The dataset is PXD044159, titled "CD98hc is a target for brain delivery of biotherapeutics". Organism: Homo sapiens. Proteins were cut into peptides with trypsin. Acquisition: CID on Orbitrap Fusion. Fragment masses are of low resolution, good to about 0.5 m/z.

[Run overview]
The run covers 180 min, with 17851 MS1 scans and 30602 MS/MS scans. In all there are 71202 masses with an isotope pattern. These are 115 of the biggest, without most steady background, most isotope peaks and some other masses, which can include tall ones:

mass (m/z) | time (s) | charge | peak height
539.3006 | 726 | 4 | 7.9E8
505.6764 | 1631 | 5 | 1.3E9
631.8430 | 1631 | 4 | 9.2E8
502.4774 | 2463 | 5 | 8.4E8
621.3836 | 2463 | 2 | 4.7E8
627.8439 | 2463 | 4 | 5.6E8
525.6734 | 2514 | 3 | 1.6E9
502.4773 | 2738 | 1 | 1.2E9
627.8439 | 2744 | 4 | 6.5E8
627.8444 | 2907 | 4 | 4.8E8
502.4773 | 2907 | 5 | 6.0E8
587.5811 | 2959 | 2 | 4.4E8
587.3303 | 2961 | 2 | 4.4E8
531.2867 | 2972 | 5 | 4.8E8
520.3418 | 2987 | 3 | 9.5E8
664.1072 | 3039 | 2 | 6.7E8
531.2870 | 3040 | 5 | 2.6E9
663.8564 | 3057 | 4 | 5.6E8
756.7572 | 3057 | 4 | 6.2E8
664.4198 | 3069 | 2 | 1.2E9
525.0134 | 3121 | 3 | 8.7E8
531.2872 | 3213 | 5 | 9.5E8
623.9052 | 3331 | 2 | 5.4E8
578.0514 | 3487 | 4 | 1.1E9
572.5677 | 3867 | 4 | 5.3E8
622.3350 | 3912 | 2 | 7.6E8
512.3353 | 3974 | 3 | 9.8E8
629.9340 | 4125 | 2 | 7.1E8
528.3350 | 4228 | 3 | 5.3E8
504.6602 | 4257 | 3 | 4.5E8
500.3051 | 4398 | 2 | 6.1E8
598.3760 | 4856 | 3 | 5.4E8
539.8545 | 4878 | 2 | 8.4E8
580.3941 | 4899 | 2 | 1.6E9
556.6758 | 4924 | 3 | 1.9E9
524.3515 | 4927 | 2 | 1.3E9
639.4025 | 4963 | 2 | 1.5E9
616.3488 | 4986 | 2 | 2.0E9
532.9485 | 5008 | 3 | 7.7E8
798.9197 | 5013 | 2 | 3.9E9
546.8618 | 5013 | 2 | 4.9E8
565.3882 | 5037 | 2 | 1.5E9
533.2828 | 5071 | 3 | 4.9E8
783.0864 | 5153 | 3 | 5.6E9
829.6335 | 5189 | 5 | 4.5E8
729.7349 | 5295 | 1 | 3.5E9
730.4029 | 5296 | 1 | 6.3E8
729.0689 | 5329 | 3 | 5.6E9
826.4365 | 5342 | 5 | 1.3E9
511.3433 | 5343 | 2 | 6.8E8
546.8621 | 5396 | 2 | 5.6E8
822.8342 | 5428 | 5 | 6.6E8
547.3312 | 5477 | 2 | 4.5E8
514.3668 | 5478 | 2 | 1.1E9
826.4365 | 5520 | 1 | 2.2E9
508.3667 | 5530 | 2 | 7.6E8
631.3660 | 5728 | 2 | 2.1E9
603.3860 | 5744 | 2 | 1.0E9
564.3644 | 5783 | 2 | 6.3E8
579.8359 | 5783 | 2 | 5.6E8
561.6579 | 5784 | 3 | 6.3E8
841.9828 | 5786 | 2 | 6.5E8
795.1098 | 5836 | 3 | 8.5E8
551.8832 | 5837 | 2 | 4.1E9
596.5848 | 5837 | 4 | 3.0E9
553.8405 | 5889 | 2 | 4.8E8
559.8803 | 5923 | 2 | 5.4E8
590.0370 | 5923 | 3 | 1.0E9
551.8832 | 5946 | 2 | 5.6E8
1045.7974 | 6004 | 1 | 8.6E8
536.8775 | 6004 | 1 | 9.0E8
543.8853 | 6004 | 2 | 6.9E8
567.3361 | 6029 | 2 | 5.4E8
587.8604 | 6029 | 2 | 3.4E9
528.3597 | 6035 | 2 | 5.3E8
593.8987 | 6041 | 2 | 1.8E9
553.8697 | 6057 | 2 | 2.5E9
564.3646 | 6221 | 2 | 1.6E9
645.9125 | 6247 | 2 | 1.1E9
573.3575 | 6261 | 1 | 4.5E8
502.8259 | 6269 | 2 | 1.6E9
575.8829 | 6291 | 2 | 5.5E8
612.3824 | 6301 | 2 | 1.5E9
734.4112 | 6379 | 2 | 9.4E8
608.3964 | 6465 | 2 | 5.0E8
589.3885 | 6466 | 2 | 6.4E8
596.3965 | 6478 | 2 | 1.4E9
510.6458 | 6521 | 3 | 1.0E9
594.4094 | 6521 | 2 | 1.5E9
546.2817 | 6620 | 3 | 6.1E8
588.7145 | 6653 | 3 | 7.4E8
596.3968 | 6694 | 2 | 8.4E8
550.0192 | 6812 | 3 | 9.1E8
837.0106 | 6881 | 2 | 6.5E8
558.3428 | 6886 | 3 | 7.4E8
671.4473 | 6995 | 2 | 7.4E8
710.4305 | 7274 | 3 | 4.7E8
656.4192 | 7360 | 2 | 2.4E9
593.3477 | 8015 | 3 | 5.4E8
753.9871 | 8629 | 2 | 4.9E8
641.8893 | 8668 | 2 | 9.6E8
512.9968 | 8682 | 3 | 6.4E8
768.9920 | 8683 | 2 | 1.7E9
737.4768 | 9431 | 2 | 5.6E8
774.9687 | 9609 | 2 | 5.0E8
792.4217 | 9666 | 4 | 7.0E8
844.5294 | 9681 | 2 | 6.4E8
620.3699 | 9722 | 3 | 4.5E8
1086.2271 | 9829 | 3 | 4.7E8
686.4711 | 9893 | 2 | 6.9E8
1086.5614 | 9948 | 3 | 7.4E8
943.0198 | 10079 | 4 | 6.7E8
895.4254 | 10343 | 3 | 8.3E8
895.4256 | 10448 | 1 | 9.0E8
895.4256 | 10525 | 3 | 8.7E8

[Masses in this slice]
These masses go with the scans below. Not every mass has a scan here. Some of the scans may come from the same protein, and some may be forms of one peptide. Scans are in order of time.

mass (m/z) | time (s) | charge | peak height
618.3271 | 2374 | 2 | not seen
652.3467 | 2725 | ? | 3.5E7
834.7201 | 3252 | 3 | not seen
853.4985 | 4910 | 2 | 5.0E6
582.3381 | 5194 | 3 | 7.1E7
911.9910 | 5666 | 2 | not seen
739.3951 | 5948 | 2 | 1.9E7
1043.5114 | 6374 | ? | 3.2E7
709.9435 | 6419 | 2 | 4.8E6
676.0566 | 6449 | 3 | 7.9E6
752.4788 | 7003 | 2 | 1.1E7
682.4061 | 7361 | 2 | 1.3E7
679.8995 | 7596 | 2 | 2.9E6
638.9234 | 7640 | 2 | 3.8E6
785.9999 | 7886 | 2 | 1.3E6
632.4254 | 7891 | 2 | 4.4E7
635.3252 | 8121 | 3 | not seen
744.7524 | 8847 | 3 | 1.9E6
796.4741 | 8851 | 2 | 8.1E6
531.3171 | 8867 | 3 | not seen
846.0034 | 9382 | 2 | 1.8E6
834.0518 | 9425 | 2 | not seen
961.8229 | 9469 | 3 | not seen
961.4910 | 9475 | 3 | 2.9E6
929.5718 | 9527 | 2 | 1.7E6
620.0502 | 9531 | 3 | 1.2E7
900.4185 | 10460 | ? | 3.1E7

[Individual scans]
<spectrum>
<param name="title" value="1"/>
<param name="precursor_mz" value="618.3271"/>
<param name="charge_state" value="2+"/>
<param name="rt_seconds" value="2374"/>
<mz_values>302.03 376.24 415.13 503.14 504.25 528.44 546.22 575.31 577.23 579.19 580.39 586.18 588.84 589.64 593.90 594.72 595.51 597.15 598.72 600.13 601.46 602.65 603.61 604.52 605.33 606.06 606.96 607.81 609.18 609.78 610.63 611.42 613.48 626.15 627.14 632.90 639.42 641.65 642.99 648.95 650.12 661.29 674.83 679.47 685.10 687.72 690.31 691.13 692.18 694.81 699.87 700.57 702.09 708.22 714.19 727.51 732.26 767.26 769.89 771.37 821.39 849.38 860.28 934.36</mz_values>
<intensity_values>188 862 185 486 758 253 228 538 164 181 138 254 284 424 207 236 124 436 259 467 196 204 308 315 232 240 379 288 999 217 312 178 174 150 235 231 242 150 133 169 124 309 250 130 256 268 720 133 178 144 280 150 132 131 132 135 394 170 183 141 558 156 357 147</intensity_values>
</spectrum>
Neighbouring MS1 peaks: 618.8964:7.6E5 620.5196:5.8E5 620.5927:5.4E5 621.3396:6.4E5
Annotated peaks:
302.03 b3+
376.24 y1+
415.13 b4+
503.14 y7++
504.25 y2+
546.22 b5+
575.31 y3+
609.18 parent-H2O++
661.29 b6+
690.31 y4+
691.13 y4+ isotope
732.26 b7+
821.39 y5+
860.28 b8+
934.36 y6+
Potential peptides:
#1 TEALMDAQK(tmt), probability 99%
Protein: Laminin subunit beta-2 (LAMB2, P55268)

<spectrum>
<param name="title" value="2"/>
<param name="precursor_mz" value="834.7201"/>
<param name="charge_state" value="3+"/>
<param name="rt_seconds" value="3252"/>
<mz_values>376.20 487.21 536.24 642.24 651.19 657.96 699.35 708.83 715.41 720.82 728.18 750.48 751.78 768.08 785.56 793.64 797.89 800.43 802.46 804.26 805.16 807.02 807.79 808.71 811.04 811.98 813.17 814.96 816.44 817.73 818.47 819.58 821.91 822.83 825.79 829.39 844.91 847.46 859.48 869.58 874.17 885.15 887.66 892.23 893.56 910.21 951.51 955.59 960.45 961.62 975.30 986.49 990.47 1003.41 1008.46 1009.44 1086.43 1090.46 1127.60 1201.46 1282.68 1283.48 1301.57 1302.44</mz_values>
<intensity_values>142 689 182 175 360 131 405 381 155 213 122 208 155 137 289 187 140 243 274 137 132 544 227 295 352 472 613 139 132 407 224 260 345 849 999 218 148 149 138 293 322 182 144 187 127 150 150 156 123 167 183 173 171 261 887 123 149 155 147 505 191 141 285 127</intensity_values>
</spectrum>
Annotated peaks:
376.20 y1+
487.21 b3+
536.24 y2+
651.19 y9++
699.35 y3+
708.83 y10++
750.48 b13++
822.83 b15++
829.39 b7+
859.48 y4+
893.56 b16-H2O++
1003.41 y6+
1008.46 y16++
1086.43 b9+
1090.46 y7+
1201.46 b10+
1301.57 y9+
1302.44 y9+ isotope
Potential peptides:
#1 (tmt)-GTVPGSTPC(cam)DPNSGSC(cam)YC(cam)K(tmt), probability 99%
Protein: Laminin subunit beta-2 (LAMB2, P55268)

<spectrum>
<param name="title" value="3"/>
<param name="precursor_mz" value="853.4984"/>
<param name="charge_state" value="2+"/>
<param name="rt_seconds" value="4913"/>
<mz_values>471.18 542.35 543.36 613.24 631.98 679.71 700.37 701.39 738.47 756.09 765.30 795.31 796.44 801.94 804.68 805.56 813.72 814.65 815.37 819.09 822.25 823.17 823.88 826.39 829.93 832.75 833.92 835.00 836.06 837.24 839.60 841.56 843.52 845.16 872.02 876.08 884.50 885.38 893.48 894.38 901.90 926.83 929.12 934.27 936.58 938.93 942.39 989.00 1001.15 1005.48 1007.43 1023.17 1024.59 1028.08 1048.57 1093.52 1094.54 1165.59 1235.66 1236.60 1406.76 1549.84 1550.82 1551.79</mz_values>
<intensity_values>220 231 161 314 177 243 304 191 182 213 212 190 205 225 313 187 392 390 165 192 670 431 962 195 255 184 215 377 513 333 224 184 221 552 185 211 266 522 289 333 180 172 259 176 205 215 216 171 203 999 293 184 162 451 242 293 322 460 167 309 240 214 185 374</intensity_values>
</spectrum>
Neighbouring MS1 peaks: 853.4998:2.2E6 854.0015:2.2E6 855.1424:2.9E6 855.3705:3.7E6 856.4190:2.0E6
Annotated peaks:
471.18 b3+
542.35 b4+
613.24 b5+
631.98 b12++
700.37 b6+
765.30 y7+
822.25 y8+
823.17 y8+ isotope
884.50 b8+
893.48 y9+
1093.52 y11+
1235.66 y13+
Potential peptides:
#1 (tmt)-AGLAASLAGPHSIVGR, probability 99%
Protein: Extracellular superoxide dismutase [Cu-Zn] (SOD3, P08294)

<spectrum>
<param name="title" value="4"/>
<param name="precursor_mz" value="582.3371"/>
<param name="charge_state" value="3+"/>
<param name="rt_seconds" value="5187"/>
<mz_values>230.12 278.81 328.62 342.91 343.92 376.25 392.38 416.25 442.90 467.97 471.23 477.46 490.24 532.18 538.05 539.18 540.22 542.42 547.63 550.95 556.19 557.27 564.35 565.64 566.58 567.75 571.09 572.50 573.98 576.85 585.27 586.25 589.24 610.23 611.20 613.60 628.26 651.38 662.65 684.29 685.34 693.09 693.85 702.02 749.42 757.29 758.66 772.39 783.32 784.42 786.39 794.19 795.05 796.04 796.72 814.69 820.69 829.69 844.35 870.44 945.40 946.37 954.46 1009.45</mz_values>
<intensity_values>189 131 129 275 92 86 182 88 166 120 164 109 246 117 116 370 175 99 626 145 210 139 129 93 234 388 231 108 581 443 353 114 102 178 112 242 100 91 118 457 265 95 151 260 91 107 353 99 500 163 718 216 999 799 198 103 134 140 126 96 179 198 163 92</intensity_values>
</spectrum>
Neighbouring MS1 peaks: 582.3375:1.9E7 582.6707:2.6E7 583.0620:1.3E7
Annotated peaks:
230.12 y3++
442.90 b6++
471.23 b2+
539.18 y4-NH3+
540.22 y4-NH3+ isotope
556.19 y4+
585.27 b3+
586.25 b3+ isotope
610.23 y5-NH3+
684.29 b4+
685.34 b4+ isotope
702.02 y12++
783.32 b5+
784.42 b5+ isotope
786.39 b12++
844.35 y7-NH3+
945.40 y8-NH3+
Potential peptides:
#1 (tmt)-IQNVVTSFAPQRR, probability 99%
Protein: Laminin subunit beta-2 (LAMB2, P55268)

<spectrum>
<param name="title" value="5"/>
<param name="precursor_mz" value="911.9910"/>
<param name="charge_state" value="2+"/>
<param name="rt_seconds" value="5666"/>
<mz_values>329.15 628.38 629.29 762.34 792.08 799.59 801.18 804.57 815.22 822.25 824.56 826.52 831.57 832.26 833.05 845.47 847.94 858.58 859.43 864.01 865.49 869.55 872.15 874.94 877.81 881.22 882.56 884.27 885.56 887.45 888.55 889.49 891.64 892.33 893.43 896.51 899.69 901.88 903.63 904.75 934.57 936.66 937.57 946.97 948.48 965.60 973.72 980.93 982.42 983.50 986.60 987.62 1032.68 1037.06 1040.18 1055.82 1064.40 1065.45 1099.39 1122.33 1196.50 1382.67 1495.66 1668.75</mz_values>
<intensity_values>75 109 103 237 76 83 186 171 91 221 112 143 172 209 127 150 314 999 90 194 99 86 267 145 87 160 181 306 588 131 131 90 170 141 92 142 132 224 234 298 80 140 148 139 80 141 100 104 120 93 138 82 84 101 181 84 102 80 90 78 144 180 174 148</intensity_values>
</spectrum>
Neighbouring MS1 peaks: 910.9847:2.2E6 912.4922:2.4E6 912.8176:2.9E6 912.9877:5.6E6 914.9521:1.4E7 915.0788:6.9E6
Annotated peaks:
329.15 b1+
628.38 b3+
869.55 b5-H2O+
887.45 b5+
936.66 y6+
1064.40 y7+
1065.45 y7+ isotope
Potential peptides:
#1 (tmt)-VLWMQGSQQC(cam)K(tmt), probability 90%
Protein: Thioredoxin-interacting protein (TXNIP, Q9H3M7)

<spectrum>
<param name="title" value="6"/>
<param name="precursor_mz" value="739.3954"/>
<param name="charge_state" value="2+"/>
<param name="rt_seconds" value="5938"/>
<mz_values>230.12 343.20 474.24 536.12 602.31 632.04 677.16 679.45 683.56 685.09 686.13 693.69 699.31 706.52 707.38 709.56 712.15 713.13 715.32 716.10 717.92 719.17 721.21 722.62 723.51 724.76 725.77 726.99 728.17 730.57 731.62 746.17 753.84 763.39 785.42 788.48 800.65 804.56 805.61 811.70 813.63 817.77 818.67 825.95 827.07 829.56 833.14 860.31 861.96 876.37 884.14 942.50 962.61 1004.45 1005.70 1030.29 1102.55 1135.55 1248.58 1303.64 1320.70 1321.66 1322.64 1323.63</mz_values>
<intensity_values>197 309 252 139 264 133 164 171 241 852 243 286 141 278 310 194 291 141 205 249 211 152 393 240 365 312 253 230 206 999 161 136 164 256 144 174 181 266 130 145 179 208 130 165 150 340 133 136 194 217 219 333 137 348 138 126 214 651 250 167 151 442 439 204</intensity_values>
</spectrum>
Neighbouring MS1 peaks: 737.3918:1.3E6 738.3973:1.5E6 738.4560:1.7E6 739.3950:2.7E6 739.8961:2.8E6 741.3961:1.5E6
Annotated peaks:
343.20 b1+
474.24 b2+
536.12 y4+
602.31 b3+
715.32 b4+
730.57 parent-H2O++
763.39 y6+
829.56 b5+
876.37 y7+
942.50 b6+
1004.45 y8+
1102.55 b7+
1135.55 y9+
1303.64 b9+
Potential peptides:
#1 (tmt)-LMQLNLC(cam)SNR, probability 99%
Protein: Osteomodulin (OMD, Q99983)

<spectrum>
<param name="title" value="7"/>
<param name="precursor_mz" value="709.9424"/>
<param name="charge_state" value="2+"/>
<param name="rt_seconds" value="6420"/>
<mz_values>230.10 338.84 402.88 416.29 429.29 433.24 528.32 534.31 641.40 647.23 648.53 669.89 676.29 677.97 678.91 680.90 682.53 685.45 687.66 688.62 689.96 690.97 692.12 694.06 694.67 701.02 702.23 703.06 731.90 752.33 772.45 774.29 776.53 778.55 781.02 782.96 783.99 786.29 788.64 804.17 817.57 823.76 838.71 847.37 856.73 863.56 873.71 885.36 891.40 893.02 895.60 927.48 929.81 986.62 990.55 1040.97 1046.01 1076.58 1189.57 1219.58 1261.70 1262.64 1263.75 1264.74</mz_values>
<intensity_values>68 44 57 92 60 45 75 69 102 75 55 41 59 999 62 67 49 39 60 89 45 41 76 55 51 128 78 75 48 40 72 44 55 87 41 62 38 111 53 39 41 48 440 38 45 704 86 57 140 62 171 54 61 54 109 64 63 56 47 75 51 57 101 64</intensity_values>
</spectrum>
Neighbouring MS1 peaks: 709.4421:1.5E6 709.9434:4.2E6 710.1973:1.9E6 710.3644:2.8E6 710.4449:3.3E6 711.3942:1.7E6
Annotated peaks:
416.29 y2-NH3+
429.29 b2+
433.24 y2+
528.32 b3+
534.31 y3+
641.40 b4+
701.02 parent-H2O++
772.45 b5+
778.55 y5+
891.40 y6+
986.62 b7+
990.55 y7+
Potential peptides:
#1 (tmt)-AQVLMLTGK(tmt), probability 99%
Protein: Tetratricopeptide repeat protein 5 (TTC5, Q8N0Z6)

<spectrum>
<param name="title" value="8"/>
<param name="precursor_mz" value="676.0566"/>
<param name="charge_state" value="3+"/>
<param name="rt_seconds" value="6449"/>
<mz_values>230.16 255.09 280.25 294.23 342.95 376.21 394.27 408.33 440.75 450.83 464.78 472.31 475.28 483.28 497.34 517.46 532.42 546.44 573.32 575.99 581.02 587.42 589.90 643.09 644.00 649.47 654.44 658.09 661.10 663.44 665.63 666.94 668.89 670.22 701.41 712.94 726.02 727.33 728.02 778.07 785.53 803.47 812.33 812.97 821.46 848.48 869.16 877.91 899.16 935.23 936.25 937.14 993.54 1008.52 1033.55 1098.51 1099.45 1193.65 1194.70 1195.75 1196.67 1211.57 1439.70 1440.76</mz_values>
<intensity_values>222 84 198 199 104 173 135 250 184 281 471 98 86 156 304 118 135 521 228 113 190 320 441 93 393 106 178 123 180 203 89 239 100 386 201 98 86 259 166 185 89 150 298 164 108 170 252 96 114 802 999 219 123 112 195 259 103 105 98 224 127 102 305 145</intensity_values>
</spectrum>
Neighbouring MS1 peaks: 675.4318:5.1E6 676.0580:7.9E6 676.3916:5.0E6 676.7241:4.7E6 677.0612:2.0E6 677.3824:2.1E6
Annotated peaks:
255.09 y2-NH3+
294.23 b1++
408.33 b3++
464.78 b4++
472.31 y4+
546.44 b5++
573.32 y5+
581.02 b6-H2O++
587.42 b1+
589.90 b6++
654.44 b7-H2O++
670.22 parent-H2O+++
701.41 y6+
727.33 b8++
778.07 b9++
821.46 b10++
848.48 y7+
869.16 b11-H2O++
877.91 b11++
1098.51 y9+
1099.45 y9+ isotope
1193.65 y10-H2O+
1194.70 y10-H2O+ isotope
1211.57 y10+
1439.70 y12+
1440.76 y12+ isotope
Potential peptides:
#1 (tmt)-K(tmt)PMLYSFQTSLPR, probability 99%
Protein: Carnitine O-palmitoyltransferase 1, liver isoform (CPT1A, P50416)

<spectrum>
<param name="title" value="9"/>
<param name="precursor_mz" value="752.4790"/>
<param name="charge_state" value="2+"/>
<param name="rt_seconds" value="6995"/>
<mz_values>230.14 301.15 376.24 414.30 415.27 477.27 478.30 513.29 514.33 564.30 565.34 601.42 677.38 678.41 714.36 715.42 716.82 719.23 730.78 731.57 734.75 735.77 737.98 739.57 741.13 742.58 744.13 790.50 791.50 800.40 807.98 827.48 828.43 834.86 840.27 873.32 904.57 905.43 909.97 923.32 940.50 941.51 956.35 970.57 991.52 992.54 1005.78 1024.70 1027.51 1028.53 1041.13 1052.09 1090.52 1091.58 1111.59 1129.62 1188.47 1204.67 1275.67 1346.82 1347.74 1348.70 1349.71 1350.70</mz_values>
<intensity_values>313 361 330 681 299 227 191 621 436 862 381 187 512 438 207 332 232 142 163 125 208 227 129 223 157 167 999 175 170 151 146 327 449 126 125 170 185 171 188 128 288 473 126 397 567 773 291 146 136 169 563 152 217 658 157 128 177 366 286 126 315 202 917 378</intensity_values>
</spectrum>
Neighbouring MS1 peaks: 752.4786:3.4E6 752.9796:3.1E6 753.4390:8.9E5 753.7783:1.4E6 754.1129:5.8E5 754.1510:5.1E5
Annotated peaks:
301.15 b1+
376.24 y1+
414.30 b2+
477.27 y2+
513.29 b3+
564.30 y3+
565.34 y3+ isotope
677.38 y4+
714.36 b5+
790.50 y5+
827.48 b6+
904.57 y6+
940.50 b7+
991.52 y7+
1027.51 b8+
1090.52 y8+
1111.59 b9-NH3+
Potential peptides:
#1 (tmt)-ALVSNLISTK(tmt), probability 99%
Protein: Nesprin-2 (SYNE2, Q8WXH0)

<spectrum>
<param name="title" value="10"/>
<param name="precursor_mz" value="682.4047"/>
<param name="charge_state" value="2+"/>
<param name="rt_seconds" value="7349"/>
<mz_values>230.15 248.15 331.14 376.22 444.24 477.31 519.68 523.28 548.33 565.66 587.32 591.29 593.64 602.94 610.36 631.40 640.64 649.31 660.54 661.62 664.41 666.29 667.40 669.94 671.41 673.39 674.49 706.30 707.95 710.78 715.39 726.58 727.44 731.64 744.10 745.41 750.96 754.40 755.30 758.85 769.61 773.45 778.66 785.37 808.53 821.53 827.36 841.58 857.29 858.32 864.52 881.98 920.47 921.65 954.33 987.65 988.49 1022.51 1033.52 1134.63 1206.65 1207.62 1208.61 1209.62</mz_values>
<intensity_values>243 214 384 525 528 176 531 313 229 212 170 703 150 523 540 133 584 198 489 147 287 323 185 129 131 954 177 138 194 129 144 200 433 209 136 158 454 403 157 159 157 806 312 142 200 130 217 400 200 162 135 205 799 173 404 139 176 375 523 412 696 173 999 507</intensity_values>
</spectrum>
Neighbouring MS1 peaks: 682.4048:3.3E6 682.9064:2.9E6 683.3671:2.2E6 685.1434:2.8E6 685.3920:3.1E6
Annotated peaks:
331.14 b1+
376.22 y1+
444.24 b2+
523.28 y2+
591.29 b3+
610.36 y3+
673.39 parent-H2O++
754.40 b4+
755.30 b4+ isotope
773.45 y4+
920.47 y5+
921.65 y5+ isotope
988.49 b6+
1033.52 y6+
Potential peptides:
#1 (tmt)-TLFYSFK(tmt), probability 98%
Protein: FYVE, RhoGEF and PH domain-containing protein 5 (FGD5, Q6ZNL6)

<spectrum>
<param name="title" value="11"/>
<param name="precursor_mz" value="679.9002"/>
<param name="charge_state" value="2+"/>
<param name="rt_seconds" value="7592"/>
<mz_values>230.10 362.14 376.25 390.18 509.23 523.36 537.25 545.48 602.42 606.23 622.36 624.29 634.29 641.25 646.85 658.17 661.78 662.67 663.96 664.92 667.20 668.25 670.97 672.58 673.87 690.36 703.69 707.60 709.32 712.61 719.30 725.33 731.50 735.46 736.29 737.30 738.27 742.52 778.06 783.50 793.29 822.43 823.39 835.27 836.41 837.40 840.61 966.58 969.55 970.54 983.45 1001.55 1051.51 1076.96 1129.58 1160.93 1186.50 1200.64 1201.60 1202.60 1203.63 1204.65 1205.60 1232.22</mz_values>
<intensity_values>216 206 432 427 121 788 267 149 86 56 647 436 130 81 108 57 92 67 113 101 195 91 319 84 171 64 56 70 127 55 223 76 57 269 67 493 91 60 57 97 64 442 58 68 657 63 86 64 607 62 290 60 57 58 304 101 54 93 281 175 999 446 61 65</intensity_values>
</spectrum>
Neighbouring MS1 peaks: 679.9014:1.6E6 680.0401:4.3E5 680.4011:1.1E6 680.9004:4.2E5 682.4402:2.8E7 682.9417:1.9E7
Annotated peaks:
362.14 a1+
376.25 y1+
390.18 b1+
509.23 a2+
523.36 y2+
537.25 b2+
606.23 b3-H2O+
622.36 y3+
624.29 b3+
670.97 parent-H2O++
709.32 a4+
719.30 b4-H2O+
735.46 y4+
736.29 y4+ isotope
737.30 b4+
738.27 b4+ isotope
822.43 y5+
823.39 y5+ isotope
836.41 b5+
837.40 b5+ isotope
969.55 y6+
970.54 y6+ isotope
983.45 b6+
Potential peptides:
#1 (tmt)-C(cam)FSIVFK(tmt), probability 99%
Protein: 1-phosphatidylinositol 4,5-bisphosphate phosphodiesterase delta-1 (PLCD1, P51178)

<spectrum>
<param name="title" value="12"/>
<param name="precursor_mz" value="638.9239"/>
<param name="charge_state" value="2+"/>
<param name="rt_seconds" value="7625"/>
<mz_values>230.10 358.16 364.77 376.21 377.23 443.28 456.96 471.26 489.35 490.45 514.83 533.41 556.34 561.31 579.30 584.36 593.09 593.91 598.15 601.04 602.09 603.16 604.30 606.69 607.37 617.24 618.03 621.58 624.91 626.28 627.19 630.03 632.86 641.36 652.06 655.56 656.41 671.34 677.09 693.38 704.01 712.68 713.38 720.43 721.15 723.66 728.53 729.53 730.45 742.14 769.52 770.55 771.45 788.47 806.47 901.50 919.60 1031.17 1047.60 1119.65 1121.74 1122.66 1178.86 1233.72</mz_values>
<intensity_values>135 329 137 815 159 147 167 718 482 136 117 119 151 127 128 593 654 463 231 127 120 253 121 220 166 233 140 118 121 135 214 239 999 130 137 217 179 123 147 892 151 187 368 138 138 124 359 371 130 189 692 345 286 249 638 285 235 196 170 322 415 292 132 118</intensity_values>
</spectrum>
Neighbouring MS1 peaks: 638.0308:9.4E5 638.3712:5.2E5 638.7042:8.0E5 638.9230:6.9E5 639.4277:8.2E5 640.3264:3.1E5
Annotated peaks:
358.16 b2+
376.21 y1+
377.23 y1+ isotope
443.28 a3+
471.26 b3+
489.35 y2+
490.45 y2+ isotope
556.34 a4+
584.36 b4+
630.03 parent-H2O++
641.36 b5+
693.38 y4+
788.47 b6+
806.47 y5+
901.50 b7+
919.60 y6+
Potential peptides:
#1 (tmt)-GAIIGFIK(tmt), probability 99%
Protein: Alpha-tubulin N-acetyltransferase 1 (ATAT1, Q5SQI0)

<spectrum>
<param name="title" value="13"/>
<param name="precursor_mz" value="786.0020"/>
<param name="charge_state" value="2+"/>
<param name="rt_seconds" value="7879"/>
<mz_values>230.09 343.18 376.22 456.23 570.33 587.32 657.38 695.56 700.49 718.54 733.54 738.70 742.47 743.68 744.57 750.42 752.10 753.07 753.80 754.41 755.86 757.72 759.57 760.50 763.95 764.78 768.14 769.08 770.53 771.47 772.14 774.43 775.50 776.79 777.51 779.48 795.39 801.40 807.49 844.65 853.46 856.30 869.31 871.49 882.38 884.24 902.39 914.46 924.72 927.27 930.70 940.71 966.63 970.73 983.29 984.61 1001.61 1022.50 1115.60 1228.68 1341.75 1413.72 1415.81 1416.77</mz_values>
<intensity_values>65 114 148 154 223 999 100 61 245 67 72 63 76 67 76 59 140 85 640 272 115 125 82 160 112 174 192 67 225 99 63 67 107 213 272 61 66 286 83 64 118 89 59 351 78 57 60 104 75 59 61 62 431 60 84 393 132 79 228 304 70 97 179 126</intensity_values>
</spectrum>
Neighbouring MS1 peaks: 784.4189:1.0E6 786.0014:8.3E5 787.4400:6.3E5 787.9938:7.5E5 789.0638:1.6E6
Annotated peaks:
343.18 b1+
376.22 y1+
456.23 b2+
570.33 b3+
587.32 y3+
657.38 b4+
700.49 y4+
742.47 a5+
770.53 b5+
771.47 b5+ isotope
776.79 parent-H2O++
801.40 y5+
853.46 b6-H2O+
871.49 b6+
914.46 y6+
966.63 b7-H2O+
984.61 b7+
1001.61 y7+
1115.60 y8+
1228.68 y9+
Potential peptides:
#1 (tmt)-ILNSLTLPNK(tmt), probability 99%
Protein: Rapamycin-insensitive companion of mTOR (RICTOR, Q6R327)

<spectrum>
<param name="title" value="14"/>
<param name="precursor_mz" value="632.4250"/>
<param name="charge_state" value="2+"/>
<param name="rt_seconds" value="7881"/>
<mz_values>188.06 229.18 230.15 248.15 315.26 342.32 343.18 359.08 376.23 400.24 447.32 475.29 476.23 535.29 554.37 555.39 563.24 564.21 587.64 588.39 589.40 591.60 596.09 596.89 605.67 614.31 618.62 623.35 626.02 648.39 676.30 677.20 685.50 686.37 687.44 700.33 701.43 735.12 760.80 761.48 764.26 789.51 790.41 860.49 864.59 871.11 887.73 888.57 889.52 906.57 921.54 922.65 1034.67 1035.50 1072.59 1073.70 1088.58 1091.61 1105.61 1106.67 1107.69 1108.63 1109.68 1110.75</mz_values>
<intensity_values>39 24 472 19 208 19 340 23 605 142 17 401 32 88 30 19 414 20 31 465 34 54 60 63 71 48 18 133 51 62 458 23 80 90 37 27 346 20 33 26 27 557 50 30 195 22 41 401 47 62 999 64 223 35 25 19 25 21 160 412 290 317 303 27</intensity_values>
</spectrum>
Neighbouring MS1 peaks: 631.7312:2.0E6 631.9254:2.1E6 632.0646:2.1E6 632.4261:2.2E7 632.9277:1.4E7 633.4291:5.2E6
Annotated peaks:
315.26 a1+
343.18 b1+
376.23 y1+
475.29 y2+
476.23 y2+ isotope
588.39 y3+
623.35 parent-H2O++
648.39 a4+
676.30 b4+
677.20 b4+ isotope
761.48 a5+
789.51 b5+
790.41 b5+ isotope
860.49 a6+
888.57 b6+
889.52 b6+ isotope
921.54 y6+
922.65 y6+ isotope
Potential peptides:
#1 (tmt)-LVFSLVK(tmt), probability 55%
#2 anything else, probability 45%
Protein: Sex comb on midleg-like protein 4 (SCML4, Q8N228), if the peptide is right

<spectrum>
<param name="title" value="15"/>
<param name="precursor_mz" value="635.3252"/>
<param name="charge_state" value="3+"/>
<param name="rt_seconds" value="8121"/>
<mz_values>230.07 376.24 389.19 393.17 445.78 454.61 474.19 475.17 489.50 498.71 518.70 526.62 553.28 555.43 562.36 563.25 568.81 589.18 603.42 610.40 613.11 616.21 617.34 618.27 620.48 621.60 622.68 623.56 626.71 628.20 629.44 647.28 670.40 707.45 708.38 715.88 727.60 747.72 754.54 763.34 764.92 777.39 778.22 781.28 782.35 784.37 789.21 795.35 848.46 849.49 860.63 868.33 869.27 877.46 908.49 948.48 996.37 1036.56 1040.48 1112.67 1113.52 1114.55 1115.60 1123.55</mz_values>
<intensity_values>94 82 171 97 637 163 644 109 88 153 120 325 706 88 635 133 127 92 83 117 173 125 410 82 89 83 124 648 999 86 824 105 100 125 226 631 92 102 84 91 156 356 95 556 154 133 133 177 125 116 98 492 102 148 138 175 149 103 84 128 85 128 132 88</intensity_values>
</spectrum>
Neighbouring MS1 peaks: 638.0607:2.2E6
Annotated peaks:
393.17 b1+
474.19 y4+
475.17 y4+ isotope
498.71 y8++
518.70 b7++
553.28 b8-H2O++
555.43 y9++
562.36 b8++
616.21 y5-H2O+
626.71 b9-H2O++
629.44 parent-H2O+++
708.38 b4+
715.88 b10++
777.39 b5-H2O+
778.22 b5-H2O+ isotope
781.28 y6+
782.35 y6+ isotope
795.35 b5+
868.33 y7+
869.27 y7+ isotope
908.49 b6+
996.37 y8+
1036.56 b7+
1123.55 b8+
Potential peptides:
#1 (tmt)-YMALSLQSFC(cam)PTTR, probability 99%
Protein: AMP deaminase 2 (AMPD2, Q01433)

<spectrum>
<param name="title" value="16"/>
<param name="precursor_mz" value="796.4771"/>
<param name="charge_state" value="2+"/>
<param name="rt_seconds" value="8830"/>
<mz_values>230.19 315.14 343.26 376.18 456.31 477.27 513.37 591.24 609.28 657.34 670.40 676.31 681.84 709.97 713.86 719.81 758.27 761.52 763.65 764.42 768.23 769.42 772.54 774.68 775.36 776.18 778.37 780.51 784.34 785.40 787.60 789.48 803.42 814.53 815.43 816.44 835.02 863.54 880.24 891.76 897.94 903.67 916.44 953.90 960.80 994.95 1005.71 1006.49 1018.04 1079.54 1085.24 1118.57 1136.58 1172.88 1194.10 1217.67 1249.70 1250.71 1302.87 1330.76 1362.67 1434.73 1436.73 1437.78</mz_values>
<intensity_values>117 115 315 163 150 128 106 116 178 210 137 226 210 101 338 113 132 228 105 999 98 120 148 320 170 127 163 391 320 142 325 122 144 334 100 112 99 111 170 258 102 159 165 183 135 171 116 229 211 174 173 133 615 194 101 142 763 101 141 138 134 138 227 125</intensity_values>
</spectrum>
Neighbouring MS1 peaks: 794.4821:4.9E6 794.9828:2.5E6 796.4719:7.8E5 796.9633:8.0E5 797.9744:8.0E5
Annotated peaks:
315.14 a1+
343.26 b1+
456.31 b2+
513.37 b3+
676.31 b4+
761.52 a5+
787.60 parent-H2O++
789.48 b5+
803.42 y7+
903.67 b6+
916.44 y8+
1079.54 y9+
1118.57 b8+
1136.58 y10+
1217.67 b9+
1249.70 y11+
1250.71 y11+ isotope
1330.76 b10+
Potential peptides:
#1 (tmt)-ILGYLNTNVLSR, probability 90%
Protein: Sodium-dependent neutral amino acid transporter SLC6A17 (SLC6A17, Q9H1V8)

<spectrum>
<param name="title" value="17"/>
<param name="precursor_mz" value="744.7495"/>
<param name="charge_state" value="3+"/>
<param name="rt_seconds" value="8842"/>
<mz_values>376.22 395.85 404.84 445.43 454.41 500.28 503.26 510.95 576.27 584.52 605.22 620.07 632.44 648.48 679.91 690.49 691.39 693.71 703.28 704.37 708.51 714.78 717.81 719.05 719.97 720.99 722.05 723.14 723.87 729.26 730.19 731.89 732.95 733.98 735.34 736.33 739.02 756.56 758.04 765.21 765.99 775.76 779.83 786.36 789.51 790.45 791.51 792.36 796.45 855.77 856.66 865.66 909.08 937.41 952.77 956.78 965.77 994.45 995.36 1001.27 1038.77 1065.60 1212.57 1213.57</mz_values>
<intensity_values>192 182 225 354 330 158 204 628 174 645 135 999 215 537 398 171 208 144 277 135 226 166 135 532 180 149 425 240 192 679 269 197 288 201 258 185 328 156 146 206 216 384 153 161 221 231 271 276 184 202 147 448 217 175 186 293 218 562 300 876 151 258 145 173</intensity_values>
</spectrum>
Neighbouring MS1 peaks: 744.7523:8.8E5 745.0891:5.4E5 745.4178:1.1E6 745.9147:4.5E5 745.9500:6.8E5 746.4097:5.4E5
Annotated peaks:
395.85 y8++ or b6-H2O++
404.84 b6++
454.41 b7++
503.26 y5+
510.95 b8++
584.52 b9++
620.07 b10++
632.44 y6+
648.48 b11++
703.28 y7+
704.37 y7+ isotope
722.05 b12++
739.02 parent-H2O+++
756.56 b13-H2O++
790.45 y8+ or b6-H2O+
865.66 b15++
909.08 b16++
937.41 y9+
965.77 b17++
994.45 y10+
995.36 y10+ isotope
1001.27 b18++
1065.60 y11+
1212.57 y12+
Potential peptides:
#1 (tmt)-IGAVHTVIFAGFSAESLAGR, probability 99%
Protein: Acetyl-coenzyme A synthetase 2-like, mitochondrial (ACSS1, Q9NUB1)

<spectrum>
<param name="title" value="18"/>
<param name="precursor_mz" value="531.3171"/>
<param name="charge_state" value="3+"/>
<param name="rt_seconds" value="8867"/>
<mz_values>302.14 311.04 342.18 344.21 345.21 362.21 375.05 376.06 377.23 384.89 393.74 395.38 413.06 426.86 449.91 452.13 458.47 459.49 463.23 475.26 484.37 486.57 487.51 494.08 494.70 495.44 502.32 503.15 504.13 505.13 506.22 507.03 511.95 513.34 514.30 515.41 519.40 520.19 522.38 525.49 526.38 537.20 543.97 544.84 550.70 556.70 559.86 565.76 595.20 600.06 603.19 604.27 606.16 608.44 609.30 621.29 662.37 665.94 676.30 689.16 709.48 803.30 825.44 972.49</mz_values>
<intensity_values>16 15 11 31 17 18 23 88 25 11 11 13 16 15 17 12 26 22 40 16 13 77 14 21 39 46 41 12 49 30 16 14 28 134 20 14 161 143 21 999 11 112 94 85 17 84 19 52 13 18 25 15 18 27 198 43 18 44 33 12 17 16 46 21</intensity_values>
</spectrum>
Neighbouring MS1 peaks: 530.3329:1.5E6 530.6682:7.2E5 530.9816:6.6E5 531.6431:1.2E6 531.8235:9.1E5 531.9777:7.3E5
Annotated peaks:
495.44 b3-H2O+
513.34 b3+
514.30 b3+ isotope
525.49 parent-H2O+++
609.30 b9++
665.94 b10++
676.30 b4+
Potential peptides:
#1 (tmt)-ILGYLNTNVLSR, probability 90%
Protein: Sodium-dependent neutral amino acid transporter SLC6A17 (SLC6A17, Q9H1V8)

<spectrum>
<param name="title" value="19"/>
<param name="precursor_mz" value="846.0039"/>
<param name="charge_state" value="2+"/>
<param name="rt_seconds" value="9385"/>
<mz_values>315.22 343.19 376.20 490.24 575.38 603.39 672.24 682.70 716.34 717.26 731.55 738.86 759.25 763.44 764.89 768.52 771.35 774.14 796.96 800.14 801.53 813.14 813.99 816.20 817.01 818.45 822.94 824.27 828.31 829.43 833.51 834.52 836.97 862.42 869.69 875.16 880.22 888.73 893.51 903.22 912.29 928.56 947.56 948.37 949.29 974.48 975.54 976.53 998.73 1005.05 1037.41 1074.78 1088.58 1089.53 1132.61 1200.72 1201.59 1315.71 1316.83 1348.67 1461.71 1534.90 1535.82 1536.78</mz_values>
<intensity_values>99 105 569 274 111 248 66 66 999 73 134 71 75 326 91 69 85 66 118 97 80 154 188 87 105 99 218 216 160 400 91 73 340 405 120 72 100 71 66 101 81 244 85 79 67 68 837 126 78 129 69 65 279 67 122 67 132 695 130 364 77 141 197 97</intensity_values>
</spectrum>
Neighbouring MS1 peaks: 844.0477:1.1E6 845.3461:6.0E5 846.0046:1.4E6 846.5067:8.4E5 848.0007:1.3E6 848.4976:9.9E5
Annotated peaks:
315.22 a1+
343.19 b1+
376.20 y1+
490.24 b2+
575.38 a3+
603.39 b3+
716.34 y4+
717.26 y4+ isotope
763.44 b4+
829.43 y5+
836.97 parent-H2O++
862.42 b5+
928.56 y6+
947.56 a6+
975.54 b6+
976.53 b6+ isotope
1088.58 y7+
1089.53 y7+ isotope
1200.72 b8+
1201.59 y8+
1315.71 b9+
1316.83 b9+ isotope
1348.67 y9+
Potential peptides:
#1 (tmt)-LFLC(cam)VLPQDK(tmt), probability 99%
Protein: TBC1 domain family member 5 (TBC1D5, Q92609)

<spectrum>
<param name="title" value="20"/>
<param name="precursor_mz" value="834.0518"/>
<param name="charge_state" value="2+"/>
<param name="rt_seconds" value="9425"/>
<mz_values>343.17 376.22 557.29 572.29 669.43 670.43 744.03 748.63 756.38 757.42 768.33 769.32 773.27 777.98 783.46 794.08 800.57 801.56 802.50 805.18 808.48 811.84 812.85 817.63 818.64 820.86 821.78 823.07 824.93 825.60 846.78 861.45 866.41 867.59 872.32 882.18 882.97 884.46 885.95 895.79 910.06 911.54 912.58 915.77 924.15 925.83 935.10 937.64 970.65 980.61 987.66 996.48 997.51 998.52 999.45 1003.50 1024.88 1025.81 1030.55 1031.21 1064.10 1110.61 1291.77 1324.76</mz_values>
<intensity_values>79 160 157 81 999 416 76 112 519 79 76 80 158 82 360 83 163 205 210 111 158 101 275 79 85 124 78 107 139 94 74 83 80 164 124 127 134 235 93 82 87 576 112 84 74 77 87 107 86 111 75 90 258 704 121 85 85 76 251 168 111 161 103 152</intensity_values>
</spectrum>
Annotated peaks:
343.17 b1+
376.22 y1+
557.29 b3+
572.29 y3+
669.43 y4+
756.38 y5+
757.42 y5+ isotope
783.46 b5+
824.93 parent-H2O++
866.41 y6-H2O+
884.46 y6+
911.54 b6+
912.58 b6+ isotope
980.61 b7-H2O+ or y7-NH3+
997.51 y7+
998.52 b7+
999.45 b7+ isotope
1110.61 y8+
1291.77 b10+
1324.76 y10+
Potential peptides:
#1 (tmt)-ITLLLQSPPVK(tmt), probability 99%
Protein: E3 ubiquitin-protein ligase HECW2 (HECW2, Q9P2P5)

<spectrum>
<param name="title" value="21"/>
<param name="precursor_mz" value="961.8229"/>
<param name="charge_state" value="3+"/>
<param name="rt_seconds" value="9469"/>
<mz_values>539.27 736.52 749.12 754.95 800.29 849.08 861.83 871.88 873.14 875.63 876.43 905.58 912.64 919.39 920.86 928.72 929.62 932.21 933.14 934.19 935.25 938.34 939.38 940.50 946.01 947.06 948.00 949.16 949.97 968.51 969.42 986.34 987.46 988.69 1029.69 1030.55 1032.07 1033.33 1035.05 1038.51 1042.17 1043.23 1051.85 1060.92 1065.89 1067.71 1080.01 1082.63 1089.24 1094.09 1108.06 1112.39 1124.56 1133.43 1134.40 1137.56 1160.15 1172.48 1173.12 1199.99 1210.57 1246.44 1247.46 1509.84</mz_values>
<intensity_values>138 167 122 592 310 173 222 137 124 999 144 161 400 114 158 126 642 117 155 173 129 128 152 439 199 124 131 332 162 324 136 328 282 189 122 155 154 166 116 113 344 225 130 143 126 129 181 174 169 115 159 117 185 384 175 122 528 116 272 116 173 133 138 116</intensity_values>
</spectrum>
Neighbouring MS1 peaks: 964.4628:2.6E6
Annotated peaks:
539.27 y4+
754.95 b12++
800.29 y6+
875.63 b14++
940.50 a7+ or b15-H2O++
949.16 b15++
968.51 b7+
969.42 b7+ isotope
986.34 y7+
1042.17 b16++
1082.63 b8+
1133.43 y8+
1134.40 y8+ isotope
1172.48 b18++
1210.57 b9+
1246.44 y9+
Potential peptides:
#1 (tmt)-QQIGNVVNQANLQLFWNM(ox)YNSR isolated at M+1, probability 90%
Protein: Protein NDRG4 (NDRG4, Q9ULP0)

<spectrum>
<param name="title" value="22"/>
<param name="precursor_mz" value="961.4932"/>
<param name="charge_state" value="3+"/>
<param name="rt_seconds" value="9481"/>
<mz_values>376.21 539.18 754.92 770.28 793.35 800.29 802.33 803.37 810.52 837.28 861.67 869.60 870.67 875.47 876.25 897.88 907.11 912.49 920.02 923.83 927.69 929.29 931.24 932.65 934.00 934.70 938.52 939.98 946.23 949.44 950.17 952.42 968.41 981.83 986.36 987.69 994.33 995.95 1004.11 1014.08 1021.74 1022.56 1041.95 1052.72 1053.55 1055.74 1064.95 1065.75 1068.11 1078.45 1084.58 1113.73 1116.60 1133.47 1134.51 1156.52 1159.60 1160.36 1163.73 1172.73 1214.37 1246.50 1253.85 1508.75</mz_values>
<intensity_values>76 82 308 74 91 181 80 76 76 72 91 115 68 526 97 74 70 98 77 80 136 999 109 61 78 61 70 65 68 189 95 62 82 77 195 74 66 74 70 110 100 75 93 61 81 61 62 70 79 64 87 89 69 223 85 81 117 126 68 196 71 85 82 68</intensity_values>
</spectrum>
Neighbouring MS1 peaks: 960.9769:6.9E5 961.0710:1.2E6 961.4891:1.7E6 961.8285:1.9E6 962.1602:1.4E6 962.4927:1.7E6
Annotated peaks:
376.21 y3+
539.18 y4+
754.92 b12++
770.28 b5+
800.29 y6+
869.60 b6+
870.67 b6+ isotope
875.47 b14++
939.98 b15-H2O++
968.41 y7-H2O+ or b7+
986.36 y7+
1041.95 b16++
1133.47 y8+
1134.51 y8+ isotope
1163.73 b18-H2O++
1172.73 b18++
1246.50 y9+
1508.75 b12+
Potential peptides:
#1 (tmt)-QQIGNVVNQANLQLFWNM(ox)YNSR, probability 99%
Protein: Protein NDRG4 (NDRG4, Q9ULP0)

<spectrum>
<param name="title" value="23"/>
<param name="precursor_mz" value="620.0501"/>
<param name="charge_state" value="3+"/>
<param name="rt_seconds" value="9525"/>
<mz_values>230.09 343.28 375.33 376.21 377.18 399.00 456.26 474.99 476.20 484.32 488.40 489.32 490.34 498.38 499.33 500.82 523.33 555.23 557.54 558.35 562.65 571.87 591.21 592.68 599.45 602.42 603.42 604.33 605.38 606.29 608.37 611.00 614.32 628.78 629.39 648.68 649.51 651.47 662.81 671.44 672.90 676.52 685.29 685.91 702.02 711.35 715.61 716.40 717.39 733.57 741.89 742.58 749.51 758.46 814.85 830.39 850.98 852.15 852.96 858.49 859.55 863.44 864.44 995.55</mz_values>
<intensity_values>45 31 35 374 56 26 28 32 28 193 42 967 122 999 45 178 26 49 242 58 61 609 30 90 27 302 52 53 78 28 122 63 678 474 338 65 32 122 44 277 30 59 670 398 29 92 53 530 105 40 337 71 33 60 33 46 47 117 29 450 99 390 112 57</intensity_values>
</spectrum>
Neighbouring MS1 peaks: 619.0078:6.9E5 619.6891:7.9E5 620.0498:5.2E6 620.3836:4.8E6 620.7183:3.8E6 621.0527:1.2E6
Annotated peaks:
343.28 b1+
376.21 y1+
377.18 y1+ isotope
456.26 b2+
489.32 y2+
490.34 y2+ isotope
498.38 b7++
500.82 y6++
557.54 b3+
558.35 b3+ isotope
571.87 b8++
602.42 y3+
603.42 y3+ isotope
614.32 parent-H2O+++
628.78 b9++
651.47 y9++
685.29 b10++
702.02 y10++
711.35 b5+
716.40 y4+
717.39 y4+ isotope
741.89 b11++
758.46 y11++
858.49 b6+
859.55 b6+ isotope
863.44 y5+
864.44 y5+ isotope
995.55 b7+
Potential peptides:
#1 (tmt)-LLTPGFHFNILK(tmt), probability 99%
Protein: Cytochrome P450 4X1 (CYP4X1, Q8N118)

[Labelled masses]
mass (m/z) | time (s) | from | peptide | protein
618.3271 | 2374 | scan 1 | TEALMDAQK(tmt) | LAMB2
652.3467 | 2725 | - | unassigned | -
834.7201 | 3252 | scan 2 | (tmt)-GTVPGSTPC(cam)DPNSGSC(cam)YC(cam)K(tmt) | LAMB2
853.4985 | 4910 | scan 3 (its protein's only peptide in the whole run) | (tmt)-AGLAASLAGPHSIVGR | SOD3 (rests on one peptide)
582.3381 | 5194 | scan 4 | (tmt)-IQNVVTSFAPQRR | LAMB2
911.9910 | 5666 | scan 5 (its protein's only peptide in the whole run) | (tmt)-VLWMQGSQQC(cam)K(tmt) | TXNIP (rests on one peptide)
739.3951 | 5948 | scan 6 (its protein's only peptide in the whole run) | (tmt)-LMQLNLC(cam)SNR | OMD (rests on one peptide)
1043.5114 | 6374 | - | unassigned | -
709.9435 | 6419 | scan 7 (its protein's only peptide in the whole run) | (tmt)-AQVLMLTGK(tmt) | TTC5 (rests on one peptide)
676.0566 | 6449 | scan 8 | (tmt)-K(tmt)PMLYSFQTSLPR | CPT1A
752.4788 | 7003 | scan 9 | (tmt)-ALVSNLISTK(tmt) | SYNE2
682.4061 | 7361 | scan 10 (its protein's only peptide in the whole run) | (tmt)-TLFYSFK(tmt) | FGD5 (rests on one peptide)
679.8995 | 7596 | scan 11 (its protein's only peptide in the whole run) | (tmt)-C(cam)FSIVFK(tmt) | PLCD1 (rests on one peptide)
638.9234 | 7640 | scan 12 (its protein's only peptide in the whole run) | (tmt)-GAIIGFIK(tmt) | ATAT1 (rests on one peptide)
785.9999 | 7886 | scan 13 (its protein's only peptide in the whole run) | (tmt)-ILNSLTLPNK(tmt) | RICTOR (rests on one peptide)
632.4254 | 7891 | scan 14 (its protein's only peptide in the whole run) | (tmt)-LVFSLVK(tmt) (uncertain) | SCML4, if the peptide is right (rests on one peptide)
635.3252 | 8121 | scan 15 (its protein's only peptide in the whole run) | (tmt)-YMALSLQSFC(cam)PTTR | AMPD2 (rests on one peptide)
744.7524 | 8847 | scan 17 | (tmt)-IGAVHTVIFAGFSAESLAGR | ACSS1
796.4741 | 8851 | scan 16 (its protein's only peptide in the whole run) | (tmt)-ILGYLNTNVLSR | SLC6A17 (rests on one peptide)
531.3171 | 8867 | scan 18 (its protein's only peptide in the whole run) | (tmt)-ILGYLNTNVLSR | SLC6A17 (rests on one peptide)
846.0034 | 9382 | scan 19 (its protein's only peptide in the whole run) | (tmt)-LFLC(cam)VLPQDK(tmt) | TBC1D5 (rests on one peptide)
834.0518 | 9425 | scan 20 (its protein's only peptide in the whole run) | (tmt)-ITLLLQSPPVK(tmt) | HECW2 (rests on one peptide)
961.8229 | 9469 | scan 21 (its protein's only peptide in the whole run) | (tmt)-QQIGNVVNQANLQLFWNM(ox)YNSR isolated at M+1 | NDRG4 (rests on one peptide)
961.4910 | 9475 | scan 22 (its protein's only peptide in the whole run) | (tmt)-QQIGNVVNQANLQLFWNM(ox)YNSR | NDRG4 (rests on one peptide)
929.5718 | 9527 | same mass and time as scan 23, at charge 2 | (tmt)-LLTPGFHFNILK(tmt) | CYP4X1
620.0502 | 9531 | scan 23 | (tmt)-LLTPGFHFNILK(tmt) | CYP4X1
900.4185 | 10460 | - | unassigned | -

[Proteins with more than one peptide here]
- Scans 1, 2 and 4: 3 peptides of Laminin subunit beta-2 (LAMB2, P55268). These scans cover residues 108-120, 476-494 and 1368-1376 of its 1798 residues.